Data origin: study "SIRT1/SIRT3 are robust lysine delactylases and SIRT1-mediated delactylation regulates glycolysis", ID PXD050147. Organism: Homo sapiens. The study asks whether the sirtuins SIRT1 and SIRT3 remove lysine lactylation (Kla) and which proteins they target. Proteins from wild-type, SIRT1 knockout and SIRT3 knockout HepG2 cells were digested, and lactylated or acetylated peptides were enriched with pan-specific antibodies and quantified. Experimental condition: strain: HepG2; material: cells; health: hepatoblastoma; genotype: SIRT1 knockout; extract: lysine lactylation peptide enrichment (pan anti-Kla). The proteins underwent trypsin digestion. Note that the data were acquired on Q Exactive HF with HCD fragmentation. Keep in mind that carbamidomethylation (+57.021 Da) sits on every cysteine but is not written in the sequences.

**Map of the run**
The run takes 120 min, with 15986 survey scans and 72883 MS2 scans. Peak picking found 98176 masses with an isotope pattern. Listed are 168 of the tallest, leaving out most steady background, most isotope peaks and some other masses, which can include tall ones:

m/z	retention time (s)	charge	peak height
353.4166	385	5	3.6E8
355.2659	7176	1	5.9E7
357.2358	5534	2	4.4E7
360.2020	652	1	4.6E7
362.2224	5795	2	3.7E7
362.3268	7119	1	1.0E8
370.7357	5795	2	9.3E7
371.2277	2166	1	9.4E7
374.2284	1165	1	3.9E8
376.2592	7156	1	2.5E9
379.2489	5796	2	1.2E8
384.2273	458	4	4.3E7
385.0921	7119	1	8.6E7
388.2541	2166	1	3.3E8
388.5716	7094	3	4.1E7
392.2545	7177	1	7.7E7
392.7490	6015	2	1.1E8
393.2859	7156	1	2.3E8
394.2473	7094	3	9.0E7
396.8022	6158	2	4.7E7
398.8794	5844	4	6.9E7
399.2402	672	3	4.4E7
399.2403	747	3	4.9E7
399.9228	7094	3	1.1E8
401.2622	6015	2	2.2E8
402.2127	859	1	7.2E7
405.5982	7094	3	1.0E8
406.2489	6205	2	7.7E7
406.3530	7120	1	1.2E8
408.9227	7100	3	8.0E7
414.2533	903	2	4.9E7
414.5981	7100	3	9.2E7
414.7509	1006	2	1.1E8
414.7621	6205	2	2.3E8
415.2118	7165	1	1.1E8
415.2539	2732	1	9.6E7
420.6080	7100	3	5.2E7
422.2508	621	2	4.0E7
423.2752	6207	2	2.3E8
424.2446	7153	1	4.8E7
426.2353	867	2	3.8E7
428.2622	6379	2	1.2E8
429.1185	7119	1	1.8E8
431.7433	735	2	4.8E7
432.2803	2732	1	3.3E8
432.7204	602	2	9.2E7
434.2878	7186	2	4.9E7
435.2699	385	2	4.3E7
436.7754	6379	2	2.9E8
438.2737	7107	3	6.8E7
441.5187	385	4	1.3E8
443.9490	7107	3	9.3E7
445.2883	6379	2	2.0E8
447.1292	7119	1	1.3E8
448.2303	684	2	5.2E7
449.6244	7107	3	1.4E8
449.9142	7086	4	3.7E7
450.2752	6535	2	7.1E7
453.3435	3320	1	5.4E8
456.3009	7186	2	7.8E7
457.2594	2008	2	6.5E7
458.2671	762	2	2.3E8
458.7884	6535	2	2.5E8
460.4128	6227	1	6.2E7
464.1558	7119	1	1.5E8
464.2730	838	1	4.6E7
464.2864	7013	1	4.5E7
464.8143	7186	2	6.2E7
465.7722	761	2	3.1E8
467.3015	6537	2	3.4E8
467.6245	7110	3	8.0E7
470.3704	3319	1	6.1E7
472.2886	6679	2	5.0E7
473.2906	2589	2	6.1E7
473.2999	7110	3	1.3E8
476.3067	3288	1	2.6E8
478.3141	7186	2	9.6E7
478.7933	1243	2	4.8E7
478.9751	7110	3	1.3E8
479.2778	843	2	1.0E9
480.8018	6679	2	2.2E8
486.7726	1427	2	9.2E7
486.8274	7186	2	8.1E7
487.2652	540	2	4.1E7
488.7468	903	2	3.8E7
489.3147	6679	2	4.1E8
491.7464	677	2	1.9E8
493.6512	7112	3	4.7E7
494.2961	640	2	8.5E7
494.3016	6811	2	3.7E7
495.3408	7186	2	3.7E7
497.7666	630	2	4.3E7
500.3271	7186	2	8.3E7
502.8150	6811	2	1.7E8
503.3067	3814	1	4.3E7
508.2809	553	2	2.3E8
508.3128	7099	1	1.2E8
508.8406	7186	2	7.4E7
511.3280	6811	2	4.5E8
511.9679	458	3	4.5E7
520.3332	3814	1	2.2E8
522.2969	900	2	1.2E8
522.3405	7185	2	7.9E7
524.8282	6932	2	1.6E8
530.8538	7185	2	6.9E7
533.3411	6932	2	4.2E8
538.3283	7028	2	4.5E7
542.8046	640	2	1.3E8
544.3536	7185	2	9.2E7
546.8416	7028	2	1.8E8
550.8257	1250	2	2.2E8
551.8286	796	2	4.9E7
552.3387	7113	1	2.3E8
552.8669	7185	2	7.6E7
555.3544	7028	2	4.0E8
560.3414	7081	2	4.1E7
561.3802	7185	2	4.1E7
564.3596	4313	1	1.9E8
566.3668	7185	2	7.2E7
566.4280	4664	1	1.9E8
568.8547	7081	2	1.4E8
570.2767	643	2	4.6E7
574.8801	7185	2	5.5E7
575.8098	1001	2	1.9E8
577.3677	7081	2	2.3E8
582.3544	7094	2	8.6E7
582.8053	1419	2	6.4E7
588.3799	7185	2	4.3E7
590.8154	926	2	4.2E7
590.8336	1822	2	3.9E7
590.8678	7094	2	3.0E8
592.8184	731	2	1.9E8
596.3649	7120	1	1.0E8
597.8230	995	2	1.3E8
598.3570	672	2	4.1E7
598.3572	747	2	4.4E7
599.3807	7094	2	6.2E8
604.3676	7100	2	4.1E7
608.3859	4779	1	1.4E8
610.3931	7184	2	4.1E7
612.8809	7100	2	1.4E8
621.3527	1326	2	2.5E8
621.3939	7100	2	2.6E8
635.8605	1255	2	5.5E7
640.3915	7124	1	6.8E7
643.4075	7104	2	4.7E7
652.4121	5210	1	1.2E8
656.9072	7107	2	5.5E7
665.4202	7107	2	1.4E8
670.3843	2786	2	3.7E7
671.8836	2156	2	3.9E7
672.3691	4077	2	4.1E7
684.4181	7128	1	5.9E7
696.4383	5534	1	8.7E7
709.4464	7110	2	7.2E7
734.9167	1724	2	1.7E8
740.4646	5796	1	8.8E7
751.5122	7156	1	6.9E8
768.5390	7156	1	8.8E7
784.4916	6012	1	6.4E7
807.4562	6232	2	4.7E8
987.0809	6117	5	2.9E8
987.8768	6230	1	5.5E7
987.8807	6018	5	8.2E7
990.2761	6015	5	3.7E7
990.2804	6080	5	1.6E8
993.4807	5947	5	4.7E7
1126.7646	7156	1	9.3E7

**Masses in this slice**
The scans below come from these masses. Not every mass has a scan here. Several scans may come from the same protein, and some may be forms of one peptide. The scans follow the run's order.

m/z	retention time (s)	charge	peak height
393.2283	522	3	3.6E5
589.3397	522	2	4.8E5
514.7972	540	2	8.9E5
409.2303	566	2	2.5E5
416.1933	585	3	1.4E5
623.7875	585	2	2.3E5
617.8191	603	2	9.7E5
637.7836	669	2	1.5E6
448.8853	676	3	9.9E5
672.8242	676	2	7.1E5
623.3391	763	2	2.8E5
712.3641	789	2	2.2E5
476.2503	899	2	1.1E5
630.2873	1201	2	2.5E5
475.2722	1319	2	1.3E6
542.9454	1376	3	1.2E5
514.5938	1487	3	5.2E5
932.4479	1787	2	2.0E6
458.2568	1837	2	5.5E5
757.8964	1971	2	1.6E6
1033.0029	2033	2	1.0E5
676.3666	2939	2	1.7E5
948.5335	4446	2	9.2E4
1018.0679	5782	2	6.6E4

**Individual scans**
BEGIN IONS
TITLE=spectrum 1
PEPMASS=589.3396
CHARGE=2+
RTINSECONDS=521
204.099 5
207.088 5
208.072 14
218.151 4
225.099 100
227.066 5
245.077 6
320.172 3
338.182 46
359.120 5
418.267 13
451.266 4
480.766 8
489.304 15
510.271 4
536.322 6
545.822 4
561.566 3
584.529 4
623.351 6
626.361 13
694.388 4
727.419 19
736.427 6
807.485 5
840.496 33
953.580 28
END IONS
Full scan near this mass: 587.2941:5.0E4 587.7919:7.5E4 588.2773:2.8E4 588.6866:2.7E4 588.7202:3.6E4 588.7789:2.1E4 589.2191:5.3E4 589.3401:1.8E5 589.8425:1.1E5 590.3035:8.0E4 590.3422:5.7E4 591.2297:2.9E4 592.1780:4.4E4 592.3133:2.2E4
Annotated peaks:
ion	m/z
y2+	218.151
y3+	418.267
y4+	489.304
y5+	626.361
y6+	727.419
y7+	840.496
y8+	953.580
y9++	545.822
b2+	225.099
b3+	338.182
b4+	451.266
b8++	480.766
b2-H2O+	207.088
b3-H2O+	320.172
internal THAK[Lactyl]	510.271
Match: SHILTHAK[Lactyl]AK
Estimated confidence: good
Source protein: Transcriptional repressor protein YY1 (YY1, P25490)

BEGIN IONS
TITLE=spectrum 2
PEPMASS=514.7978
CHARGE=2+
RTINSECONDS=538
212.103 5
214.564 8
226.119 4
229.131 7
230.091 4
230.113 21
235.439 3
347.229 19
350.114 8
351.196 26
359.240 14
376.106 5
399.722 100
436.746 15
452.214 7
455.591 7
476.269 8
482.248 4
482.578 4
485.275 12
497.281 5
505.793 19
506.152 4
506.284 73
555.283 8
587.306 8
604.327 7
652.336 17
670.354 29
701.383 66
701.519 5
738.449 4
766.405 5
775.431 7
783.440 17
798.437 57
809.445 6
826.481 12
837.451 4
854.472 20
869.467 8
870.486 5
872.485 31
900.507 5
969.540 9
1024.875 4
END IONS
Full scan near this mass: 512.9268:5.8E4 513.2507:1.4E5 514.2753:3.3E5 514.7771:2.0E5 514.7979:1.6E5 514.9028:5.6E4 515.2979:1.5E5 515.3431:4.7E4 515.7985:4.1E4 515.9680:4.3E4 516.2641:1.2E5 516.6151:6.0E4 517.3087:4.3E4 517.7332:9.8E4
Annotated peaks:
ion	m/z
y3+	359.240
y6+	775.431
y7+	872.485
y7++	436.746
b5+	670.354
b6+	783.440
b7+	854.472
y2-NH3+	229.131
b5-H2O+	652.336
b6-NH3+	766.405
b7-NH3+	837.451
a7+	826.481
parent-H2O++	505.793
parent-NH3++	506.284
Match: RPK[Lactyl]SEIAR
Estimated confidence: good
Source protein: Chromodomain-helicase-DNA-binding protein 7 (CHD7, Q9P2D1)

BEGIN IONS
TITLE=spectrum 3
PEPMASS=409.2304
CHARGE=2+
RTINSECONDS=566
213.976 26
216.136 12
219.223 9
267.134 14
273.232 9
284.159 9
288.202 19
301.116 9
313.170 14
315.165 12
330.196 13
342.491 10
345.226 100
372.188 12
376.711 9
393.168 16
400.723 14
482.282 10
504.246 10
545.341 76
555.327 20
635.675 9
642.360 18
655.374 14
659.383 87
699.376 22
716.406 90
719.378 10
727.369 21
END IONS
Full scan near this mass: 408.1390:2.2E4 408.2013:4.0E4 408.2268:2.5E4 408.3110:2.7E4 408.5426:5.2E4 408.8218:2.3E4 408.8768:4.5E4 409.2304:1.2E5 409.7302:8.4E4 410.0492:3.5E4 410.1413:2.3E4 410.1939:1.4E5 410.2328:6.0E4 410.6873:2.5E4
Annotated peaks:
ion	m/z
y2+	288.202
y3+	345.226
y4+	545.341
y5+	659.383
y5++	330.196
y6+	716.406
y5-NH3+	642.360
y6-NH3+	699.376
b6-H2O++	313.170
internal NK[Lactyl]	315.165
internal GNK[Lactyl]	372.188
Match: TGNK[Lactyl]GLR
Estimated confidence: good
Source protein: Kinesin-like protein KIF22 (KIF22, Q14807)

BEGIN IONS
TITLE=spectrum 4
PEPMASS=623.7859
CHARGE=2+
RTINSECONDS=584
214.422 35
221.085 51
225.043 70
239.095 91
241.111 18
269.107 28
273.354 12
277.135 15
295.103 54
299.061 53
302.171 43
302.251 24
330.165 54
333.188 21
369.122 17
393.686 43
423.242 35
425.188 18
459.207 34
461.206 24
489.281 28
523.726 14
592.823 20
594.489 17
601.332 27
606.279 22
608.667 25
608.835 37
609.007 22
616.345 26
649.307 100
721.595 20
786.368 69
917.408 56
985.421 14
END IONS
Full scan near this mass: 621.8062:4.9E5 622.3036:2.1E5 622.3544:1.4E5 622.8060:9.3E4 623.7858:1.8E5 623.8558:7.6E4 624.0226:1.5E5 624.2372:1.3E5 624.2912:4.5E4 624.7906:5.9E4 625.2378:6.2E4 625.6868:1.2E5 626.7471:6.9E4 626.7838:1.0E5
Annotated peaks:
ion	m/z
y3+	333.188
y5+	489.281
y6+	649.307
y7+	786.368
y7++	393.686
y8+	917.408
y8++	459.207
y9++	523.726
b2+	330.165
b3+	461.206
b8+	985.421
a2+	302.171
internal MH-CO	241.111
internal MH	269.107
Match: K[Lactyl]EMHCGVASR
Estimated confidence: good
Source protein: Retinoic acid receptor RXR-beta (RXRB, P28702)

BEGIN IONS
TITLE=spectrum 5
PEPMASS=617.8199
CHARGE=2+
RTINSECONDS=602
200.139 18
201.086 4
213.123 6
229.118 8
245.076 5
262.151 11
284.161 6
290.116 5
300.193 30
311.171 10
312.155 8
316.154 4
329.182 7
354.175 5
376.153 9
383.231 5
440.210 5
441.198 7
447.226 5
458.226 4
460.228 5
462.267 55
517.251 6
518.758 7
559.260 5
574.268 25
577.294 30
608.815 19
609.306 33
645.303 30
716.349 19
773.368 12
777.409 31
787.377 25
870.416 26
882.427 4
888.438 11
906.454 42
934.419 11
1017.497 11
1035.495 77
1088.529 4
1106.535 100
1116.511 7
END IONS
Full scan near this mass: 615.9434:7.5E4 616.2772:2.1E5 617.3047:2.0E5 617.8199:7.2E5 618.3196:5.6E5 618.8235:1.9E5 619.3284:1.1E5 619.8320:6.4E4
Annotated peaks:
ion	m/z
y2+	262.151
y4+	462.267
y5+	577.294
y6+	777.409
y7+	906.454
y8+	1035.495
y9+	1106.535
b2+	200.139
b3+	329.182
b4+	458.226
b6+	773.368
y7-H2O+	888.438
y9-H2O+	1088.529
b3-H2O+	311.171
b3-NH3+	312.155
b4-H2O+	440.210
b4-NH3+	441.198
parent-H2O++	608.815
parent-NH3++	609.306
internal AE	201.086
Match: KAEEK[Lactyl]DSLSR
Estimated confidence: fair
Source protein: Transducin-like enhancer protein 3 (TLE3, Q04726), if the peptide is right

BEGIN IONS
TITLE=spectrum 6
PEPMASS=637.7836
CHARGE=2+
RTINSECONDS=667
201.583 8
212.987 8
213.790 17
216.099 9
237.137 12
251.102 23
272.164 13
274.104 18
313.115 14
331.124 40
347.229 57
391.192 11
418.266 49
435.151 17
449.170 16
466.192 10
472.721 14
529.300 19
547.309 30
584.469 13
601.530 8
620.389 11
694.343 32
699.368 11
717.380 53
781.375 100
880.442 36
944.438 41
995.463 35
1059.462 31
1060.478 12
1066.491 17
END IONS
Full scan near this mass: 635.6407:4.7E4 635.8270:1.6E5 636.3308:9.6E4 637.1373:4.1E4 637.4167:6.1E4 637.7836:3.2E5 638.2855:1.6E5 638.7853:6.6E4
Annotated peaks:
ion	m/z
y2+	347.229
y3+	418.266
y4+	547.309
y5+	694.343
y6+	781.375
y6++	391.192
y7+	944.438
y7++	472.721
y8+	1059.462
b3+	216.099
b4+	331.124
y4-H2O+	529.300
y6-CH4SO+	717.380
y7-CH4SO+	880.442
y8-CH4SO+	995.463
b4-H2O+	313.115
internal YS	251.102
internal SAD	274.104
internal SM[Oxidation]EA	435.151
Match: GSADYSM[Oxidation]EAK[Lactyl]K
Estimated confidence: fair
Lower-ranked matches: GSADYSM[Oxidation]EAKK[Lactyl] (speculative)
Localization is not certain.
Source protein: Transducin-like enhancer protein 3 (TLE3, Q04726), if the peptide is right

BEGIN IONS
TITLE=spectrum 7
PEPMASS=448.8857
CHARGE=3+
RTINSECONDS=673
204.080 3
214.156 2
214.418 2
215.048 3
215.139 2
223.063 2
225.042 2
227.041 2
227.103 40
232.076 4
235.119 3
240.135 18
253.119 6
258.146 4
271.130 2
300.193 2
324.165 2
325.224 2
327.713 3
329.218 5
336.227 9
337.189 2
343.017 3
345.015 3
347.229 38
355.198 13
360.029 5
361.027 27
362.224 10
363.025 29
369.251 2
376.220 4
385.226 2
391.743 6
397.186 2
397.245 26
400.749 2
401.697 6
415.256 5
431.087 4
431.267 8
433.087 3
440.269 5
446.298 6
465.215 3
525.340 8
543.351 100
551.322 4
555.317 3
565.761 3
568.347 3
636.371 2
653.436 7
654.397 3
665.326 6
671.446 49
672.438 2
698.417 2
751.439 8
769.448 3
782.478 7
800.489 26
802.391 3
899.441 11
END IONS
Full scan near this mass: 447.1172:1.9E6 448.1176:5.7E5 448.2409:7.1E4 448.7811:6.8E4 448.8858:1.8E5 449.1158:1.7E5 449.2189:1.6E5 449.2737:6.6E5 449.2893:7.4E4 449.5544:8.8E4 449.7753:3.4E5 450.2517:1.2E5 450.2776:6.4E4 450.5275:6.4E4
Annotated peaks:
ion	m/z
y4+	465.215
y5+	665.326
y6+	802.391
y6++	401.697
y7+	899.441
y9++	565.761
b2+	215.139
y5-H2O++	324.165
Match: TIACPHK[Lactyl]GCTK
Estimated confidence: tentative
Source protein: Transcriptional repressor protein YY1 (YY1, P25490), if the peptide is right

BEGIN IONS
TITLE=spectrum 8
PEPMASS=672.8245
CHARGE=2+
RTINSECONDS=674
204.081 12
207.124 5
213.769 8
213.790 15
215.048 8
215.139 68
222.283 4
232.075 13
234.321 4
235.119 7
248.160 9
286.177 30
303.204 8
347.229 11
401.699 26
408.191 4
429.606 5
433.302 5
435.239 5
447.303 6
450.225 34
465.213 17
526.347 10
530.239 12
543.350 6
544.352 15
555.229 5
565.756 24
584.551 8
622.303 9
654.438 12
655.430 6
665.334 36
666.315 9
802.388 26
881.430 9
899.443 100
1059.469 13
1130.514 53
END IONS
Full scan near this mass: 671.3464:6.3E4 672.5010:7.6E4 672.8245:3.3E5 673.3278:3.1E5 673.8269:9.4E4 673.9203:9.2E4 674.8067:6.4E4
Annotated peaks:
ion	m/z
y2+	248.160
y3+	408.191
y4+	465.213
y5+	665.334
y6+	802.388
y6++	401.699
y7+	899.443
y7++	450.225
y8+	1059.469
y8++	530.239
y9+	1130.514
y9++	565.756
y10++	622.303
b2+	215.139
b3+	286.177
y7-H2O+	881.430
internal AC-CO	204.081
internal PH-CO	207.124
internal AC	232.075
internal PH	235.119
Match: TIACPHK[Lactyl]GCTK
Estimated confidence: good
Source protein: Transcriptional repressor protein YY1 (YY1, P25490)

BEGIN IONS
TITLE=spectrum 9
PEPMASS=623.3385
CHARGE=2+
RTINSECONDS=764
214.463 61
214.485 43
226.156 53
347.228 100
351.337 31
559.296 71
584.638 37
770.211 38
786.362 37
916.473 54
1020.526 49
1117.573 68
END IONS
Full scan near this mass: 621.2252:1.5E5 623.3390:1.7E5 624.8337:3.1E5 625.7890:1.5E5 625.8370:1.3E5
Annotated peaks:
ion	m/z
y2+	347.228
y9+	1020.526
y10+	1117.573
y10++	559.296
b2+	226.156
b8+	786.362
Match: KPDSEASALK[Lactyl]K
Estimated confidence: speculative
Lower-ranked matches: KPDSEASALKK[Lactyl] (speculative)
Localization is not certain.
Source protein: Chromodomain-helicase-DNA-binding protein 7 (CHD7, Q9P2D1), if the peptide is right

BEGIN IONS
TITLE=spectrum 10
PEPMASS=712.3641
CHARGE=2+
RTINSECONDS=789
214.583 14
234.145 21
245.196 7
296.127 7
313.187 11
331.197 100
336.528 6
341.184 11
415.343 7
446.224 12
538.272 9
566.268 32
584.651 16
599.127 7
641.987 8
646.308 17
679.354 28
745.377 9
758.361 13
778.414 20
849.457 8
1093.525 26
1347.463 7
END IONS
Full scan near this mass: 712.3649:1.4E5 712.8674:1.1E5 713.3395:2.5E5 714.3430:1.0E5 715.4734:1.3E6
Annotated peaks:
ion	m/z
y2+	234.145
y3+	331.197
y4+	446.224
y6+	646.308
y7+	745.377
b4+	566.268
b5+	679.354
b6+	778.414
b7+	849.457
b9+	1093.525
y3-H2O+	313.187
a4+	538.272
Match: K[Lactyl]NNHIVAEDPSK
Estimated confidence: fair
Source protein: Chromodomain-helicase-DNA-binding protein 7 (CHD7, Q9P2D1), if the peptide is right

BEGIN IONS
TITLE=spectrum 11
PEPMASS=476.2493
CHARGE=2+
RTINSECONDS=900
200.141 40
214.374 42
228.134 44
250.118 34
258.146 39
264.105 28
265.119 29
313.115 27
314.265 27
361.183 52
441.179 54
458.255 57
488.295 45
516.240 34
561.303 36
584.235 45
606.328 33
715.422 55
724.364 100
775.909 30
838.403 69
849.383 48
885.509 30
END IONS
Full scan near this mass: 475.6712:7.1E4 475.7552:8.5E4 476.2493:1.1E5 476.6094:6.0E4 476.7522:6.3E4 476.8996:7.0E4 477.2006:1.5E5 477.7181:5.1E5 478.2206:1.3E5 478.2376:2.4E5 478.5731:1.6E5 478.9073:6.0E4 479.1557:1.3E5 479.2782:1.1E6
Annotated peaks:
ion	m/z
y3+	361.183
y4+	561.303
y5+	724.364
y6+	838.403
b2+	228.134
a2+	200.141
Match: INYK[Lactyl]GER
Estimated confidence: good
Source protein: Rap guanine nucleotide exchange factor 6 (RAPGEF6, Q8TEU7)

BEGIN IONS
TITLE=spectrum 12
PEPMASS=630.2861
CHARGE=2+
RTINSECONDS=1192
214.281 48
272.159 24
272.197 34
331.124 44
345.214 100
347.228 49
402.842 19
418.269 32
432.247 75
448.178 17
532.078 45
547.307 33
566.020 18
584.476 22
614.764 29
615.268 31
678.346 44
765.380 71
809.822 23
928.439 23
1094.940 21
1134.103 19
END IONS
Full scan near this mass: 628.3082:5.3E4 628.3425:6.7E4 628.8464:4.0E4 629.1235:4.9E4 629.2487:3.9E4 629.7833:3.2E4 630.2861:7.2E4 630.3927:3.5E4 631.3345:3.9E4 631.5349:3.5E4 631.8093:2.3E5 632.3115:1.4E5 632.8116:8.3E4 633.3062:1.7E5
Annotated peaks:
ion	m/z
y2+	347.228
y3+	418.269
y4+	547.307
y5+	678.346
y6+	765.380
y7+	928.439
b4+	331.124
Match: GSADYSMEAK[Lactyl]K isolated at M+1
Estimated confidence: fair
Source protein: Transducin-like enhancer protein 3 (TLE3, Q04726), if the peptide is right

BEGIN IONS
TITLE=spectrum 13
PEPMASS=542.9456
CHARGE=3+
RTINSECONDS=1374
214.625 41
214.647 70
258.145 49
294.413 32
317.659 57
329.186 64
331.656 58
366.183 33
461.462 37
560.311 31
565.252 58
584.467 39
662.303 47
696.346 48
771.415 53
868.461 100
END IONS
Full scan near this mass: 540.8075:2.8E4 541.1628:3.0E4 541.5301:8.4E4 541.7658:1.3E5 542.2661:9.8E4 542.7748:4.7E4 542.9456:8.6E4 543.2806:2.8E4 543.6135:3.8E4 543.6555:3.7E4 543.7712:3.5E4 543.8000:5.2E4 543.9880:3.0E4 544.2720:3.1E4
Annotated peaks:
ion	m/z
y5+	560.311
y6++	329.186
y8+	771.415
y9+	868.461
b5+	565.252
b6+	662.303
b6++	331.656
internal GK[Lactyl]	258.145
Match: GLHCPPPPGGPGAGK[Lactyl]R
Estimated confidence: tentative
Source protein: Retinoic acid receptor RXR-beta (RXRB, P28702), if the peptide is right

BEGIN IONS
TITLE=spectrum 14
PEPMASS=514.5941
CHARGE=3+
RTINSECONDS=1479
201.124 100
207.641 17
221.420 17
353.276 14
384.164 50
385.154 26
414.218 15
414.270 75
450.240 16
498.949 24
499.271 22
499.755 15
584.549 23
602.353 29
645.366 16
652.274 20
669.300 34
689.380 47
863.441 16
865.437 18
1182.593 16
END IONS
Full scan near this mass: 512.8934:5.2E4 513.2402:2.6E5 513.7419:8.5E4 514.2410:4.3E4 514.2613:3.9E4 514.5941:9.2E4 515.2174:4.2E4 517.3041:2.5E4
Annotated peaks:
ion	m/z
y4+	414.270
y4++	207.641
y6+	602.353
y7+	689.380
b6+	652.274
a2+	201.124
Match: DLGHNDK[Lactyl]SSTPGLK isolated at M+1
Estimated confidence: tentative
Source protein: Transducin-like enhancer protein 3 (TLE3, Q04726), if the peptide is right

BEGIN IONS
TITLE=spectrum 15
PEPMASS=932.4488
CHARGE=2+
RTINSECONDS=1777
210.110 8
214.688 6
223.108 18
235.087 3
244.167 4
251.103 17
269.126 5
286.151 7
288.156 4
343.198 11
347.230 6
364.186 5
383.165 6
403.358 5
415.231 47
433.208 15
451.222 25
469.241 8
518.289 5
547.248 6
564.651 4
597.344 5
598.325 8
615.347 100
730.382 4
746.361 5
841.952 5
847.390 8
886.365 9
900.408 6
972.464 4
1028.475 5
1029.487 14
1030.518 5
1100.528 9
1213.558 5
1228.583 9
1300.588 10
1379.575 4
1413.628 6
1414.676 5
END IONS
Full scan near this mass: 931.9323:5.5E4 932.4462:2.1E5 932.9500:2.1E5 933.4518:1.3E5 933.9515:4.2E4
Annotated peaks:
ion	m/z
y2+	347.230
y4+	518.289
y5+	615.347
y6+	730.382
y10+	972.464
y11+	1029.487
y12+	1100.528
y14+	1228.583
b2+	251.103
b3+	364.186
b4+	451.222
y5-NH3+	598.325
b4-H2O+	433.208
b6-H2O+	547.248
b9-H2O+	746.361
a2+	223.108
internal PGN	269.126
internal PGNK[Lactyl]	469.241
Match: SYLSGGAGAAGGGGADPGNK[Lactyl]K
Estimated confidence: good
Source protein: Transcriptional repressor protein YY1 (YY1, P25490)

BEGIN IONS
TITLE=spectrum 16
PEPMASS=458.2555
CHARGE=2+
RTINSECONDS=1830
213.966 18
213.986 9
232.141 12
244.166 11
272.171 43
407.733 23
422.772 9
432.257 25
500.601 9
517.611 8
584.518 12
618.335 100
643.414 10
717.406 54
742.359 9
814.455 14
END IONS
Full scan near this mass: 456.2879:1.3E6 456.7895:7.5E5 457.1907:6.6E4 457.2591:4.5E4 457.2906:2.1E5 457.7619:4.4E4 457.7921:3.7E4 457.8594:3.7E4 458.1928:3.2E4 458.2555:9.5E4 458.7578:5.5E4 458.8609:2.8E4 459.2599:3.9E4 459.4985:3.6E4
Annotated peaks:
ion	m/z
y2+	232.141
y3+	432.257
y4+	618.335
y5+	717.406
y6+	814.455
y6++	407.733
Match: TPVWK[Lactyl]GR
Estimated confidence: good
Source protein: Protein lin-9 homolog (LIN9, Q5TKA1)

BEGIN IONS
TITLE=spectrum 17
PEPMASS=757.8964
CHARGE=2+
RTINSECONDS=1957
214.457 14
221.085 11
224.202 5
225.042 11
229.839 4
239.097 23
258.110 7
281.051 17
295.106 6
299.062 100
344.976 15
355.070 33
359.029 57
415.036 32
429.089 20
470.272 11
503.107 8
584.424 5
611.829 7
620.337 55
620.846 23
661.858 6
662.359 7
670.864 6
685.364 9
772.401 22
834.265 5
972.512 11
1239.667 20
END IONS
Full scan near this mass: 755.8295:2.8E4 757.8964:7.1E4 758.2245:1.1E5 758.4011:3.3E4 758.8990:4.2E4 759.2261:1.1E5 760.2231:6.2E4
Annotated peaks:
ion	m/z
y4+	470.272
y6+	685.364
y7+	772.401
y8+	972.512
y11+	1239.667
y11++	620.337
y12++	670.864
y11-NH3++	611.829
y12-H2O++	661.858
y12-NH3++	662.359
b3-H2O+	258.110
Match: SSTPGLK[Lactyl]SNTPTPR
Estimated confidence: tentative
Source protein: Transducin-like enhancer protein 3 (TLE3, Q04726), if the peptide is right

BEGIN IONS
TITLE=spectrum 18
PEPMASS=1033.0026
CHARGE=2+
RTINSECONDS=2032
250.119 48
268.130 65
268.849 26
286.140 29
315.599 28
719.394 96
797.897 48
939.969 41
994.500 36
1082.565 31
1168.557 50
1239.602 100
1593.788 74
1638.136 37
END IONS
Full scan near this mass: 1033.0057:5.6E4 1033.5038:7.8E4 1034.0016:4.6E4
Annotated peaks:
ion	m/z
y6+	719.394
y9+	994.500
y11+	1168.557
y12+	1239.602
y16+	1593.788
y19++	939.969
internal PTS-H2O	268.130
internal PTS	286.140
Match: DAPTSPASVASSSSTPSSK[Lactyl]TK
Estimated confidence: speculative
Source protein: Transducin-like enhancer protein 3 (TLE3, Q04726), if the peptide is right

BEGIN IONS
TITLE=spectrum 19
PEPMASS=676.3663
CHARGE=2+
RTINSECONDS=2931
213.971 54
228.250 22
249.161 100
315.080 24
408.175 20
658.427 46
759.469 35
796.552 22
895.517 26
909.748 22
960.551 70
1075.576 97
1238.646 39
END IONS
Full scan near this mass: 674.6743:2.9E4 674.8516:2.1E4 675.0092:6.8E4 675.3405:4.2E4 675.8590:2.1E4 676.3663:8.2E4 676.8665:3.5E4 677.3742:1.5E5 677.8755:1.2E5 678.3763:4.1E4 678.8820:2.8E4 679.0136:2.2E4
Annotated peaks:
ion	m/z
y5+	658.427
y6+	759.469
y8+	960.551
y9+	1075.576
y10+	1238.646
a2+	249.161
Match: IYDSNTGK[Lactyl]LIR
Estimated confidence: good
Source protein: RNA polymerase II subunit A C-terminal domain phosphatase (CTDP1, Q9Y5B0)

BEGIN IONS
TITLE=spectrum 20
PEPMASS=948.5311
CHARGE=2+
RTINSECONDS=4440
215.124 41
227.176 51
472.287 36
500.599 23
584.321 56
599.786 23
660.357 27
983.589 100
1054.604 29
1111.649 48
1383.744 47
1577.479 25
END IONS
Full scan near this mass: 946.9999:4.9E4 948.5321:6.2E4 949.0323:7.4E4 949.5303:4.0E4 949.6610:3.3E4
Annotated peaks:
ion	m/z
y3+	472.287
y5+	660.357
y8+	983.589
y10+	1111.649
y13+	1383.744
b2+	227.176
Match: LLASQGSQGAPLLSTPK[Lactyl]R
Estimated confidence: tentative
Source protein: Kinesin-like protein KIF22 (KIF22, Q14807), if the peptide is right

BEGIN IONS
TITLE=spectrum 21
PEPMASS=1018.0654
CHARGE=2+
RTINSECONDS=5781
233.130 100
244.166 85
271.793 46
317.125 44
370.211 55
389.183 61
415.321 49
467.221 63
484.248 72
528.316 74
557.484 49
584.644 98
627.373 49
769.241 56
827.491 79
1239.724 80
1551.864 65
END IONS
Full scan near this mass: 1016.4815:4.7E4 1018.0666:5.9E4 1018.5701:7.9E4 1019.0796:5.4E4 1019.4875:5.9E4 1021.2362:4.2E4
Annotated peaks:
ion	m/z
y2+	244.166
y5+	528.316
y6+	627.373
y7+	827.491
y11+	1239.724
y14+	1551.864
b4+	370.211
b5+	484.248
b5-NH3+	467.221
Match: ALGQNPTNAEVLK[Lactyl]VLGNPK
Estimated confidence: tentative
Source protein: Myosin light polypeptide 6 (MYL6, P60660) (or a close relative), if the peptide is right

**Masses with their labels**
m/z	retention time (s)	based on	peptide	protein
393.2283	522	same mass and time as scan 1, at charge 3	SHILTHAK[Lactyl]AK	YY1
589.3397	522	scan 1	SHILTHAK[Lactyl]AK	YY1
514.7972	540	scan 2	RPK[Lactyl]SEIAR	CHD7
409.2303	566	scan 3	TGNK[Lactyl]GLR	KIF22
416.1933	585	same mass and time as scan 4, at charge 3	K[Lactyl]EMHCGVASR	RXRB
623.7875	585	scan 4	K[Lactyl]EMHCGVASR	RXRB
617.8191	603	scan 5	KAEEK[Lactyl]DSLSR (uncertain)	TLE3, if the peptide is right
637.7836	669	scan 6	GSADYSM[Oxidation]EAK[Lactyl]K (uncertain)	TLE3, if the peptide is right
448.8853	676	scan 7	TIACPHK[Lactyl]GCTK (only a guess)	YY1, if the peptide is right
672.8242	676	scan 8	TIACPHK[Lactyl]GCTK	YY1
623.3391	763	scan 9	KPDSEASALK[Lactyl]K (only a guess)	CHD7, if the peptide is right
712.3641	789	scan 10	K[Lactyl]NNHIVAEDPSK (uncertain)	CHD7, if the peptide is right
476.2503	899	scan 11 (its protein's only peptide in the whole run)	INYK[Lactyl]GER	RAPGEF6 (rests on one peptide)
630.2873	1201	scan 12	GSADYSMEAK[Lactyl]K isolated at M+1 (uncertain)	TLE3, if the peptide is right
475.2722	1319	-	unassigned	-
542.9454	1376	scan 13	GLHCPPPPGGPGAGK[Lactyl]R (only a guess)	RXRB, if the peptide is right
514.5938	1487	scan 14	DLGHNDK[Lactyl]SSTPGLK isolated at M+1 (only a guess)	TLE3, if the peptide is right
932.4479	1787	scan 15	SYLSGGAGAAGGGGADPGNK[Lactyl]K	YY1
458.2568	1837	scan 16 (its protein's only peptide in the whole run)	TPVWK[Lactyl]GR	LIN9 (rests on one peptide)
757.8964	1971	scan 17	SSTPGLK[Lactyl]SNTPTPR (only a guess)	TLE3, if the peptide is right
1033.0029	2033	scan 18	DAPTSPASVASSSSTPSSK[Lactyl]TK (only a guess)	TLE3, if the peptide is right
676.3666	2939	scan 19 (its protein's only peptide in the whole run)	IYDSNTGK[Lactyl]LIR	CTDP1 (rests on one peptide)
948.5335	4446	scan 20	LLASQGSQGAPLLSTPK[Lactyl]R (only a guess)	KIF22, if the peptide is right
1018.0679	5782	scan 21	ALGQNPTNAEVLK[Lactyl]VLGNPK (only a guess)	MYL6 (or a close relative), if the peptide is right

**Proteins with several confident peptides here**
- Scans 1, 8 and 15: 3 peptides of Transcriptional repressor protein YY1 (YY1, P25490). These scans cover residues 184-204, 295-305 and 402-411 of its 414 residues. Scan 7 may belong here too.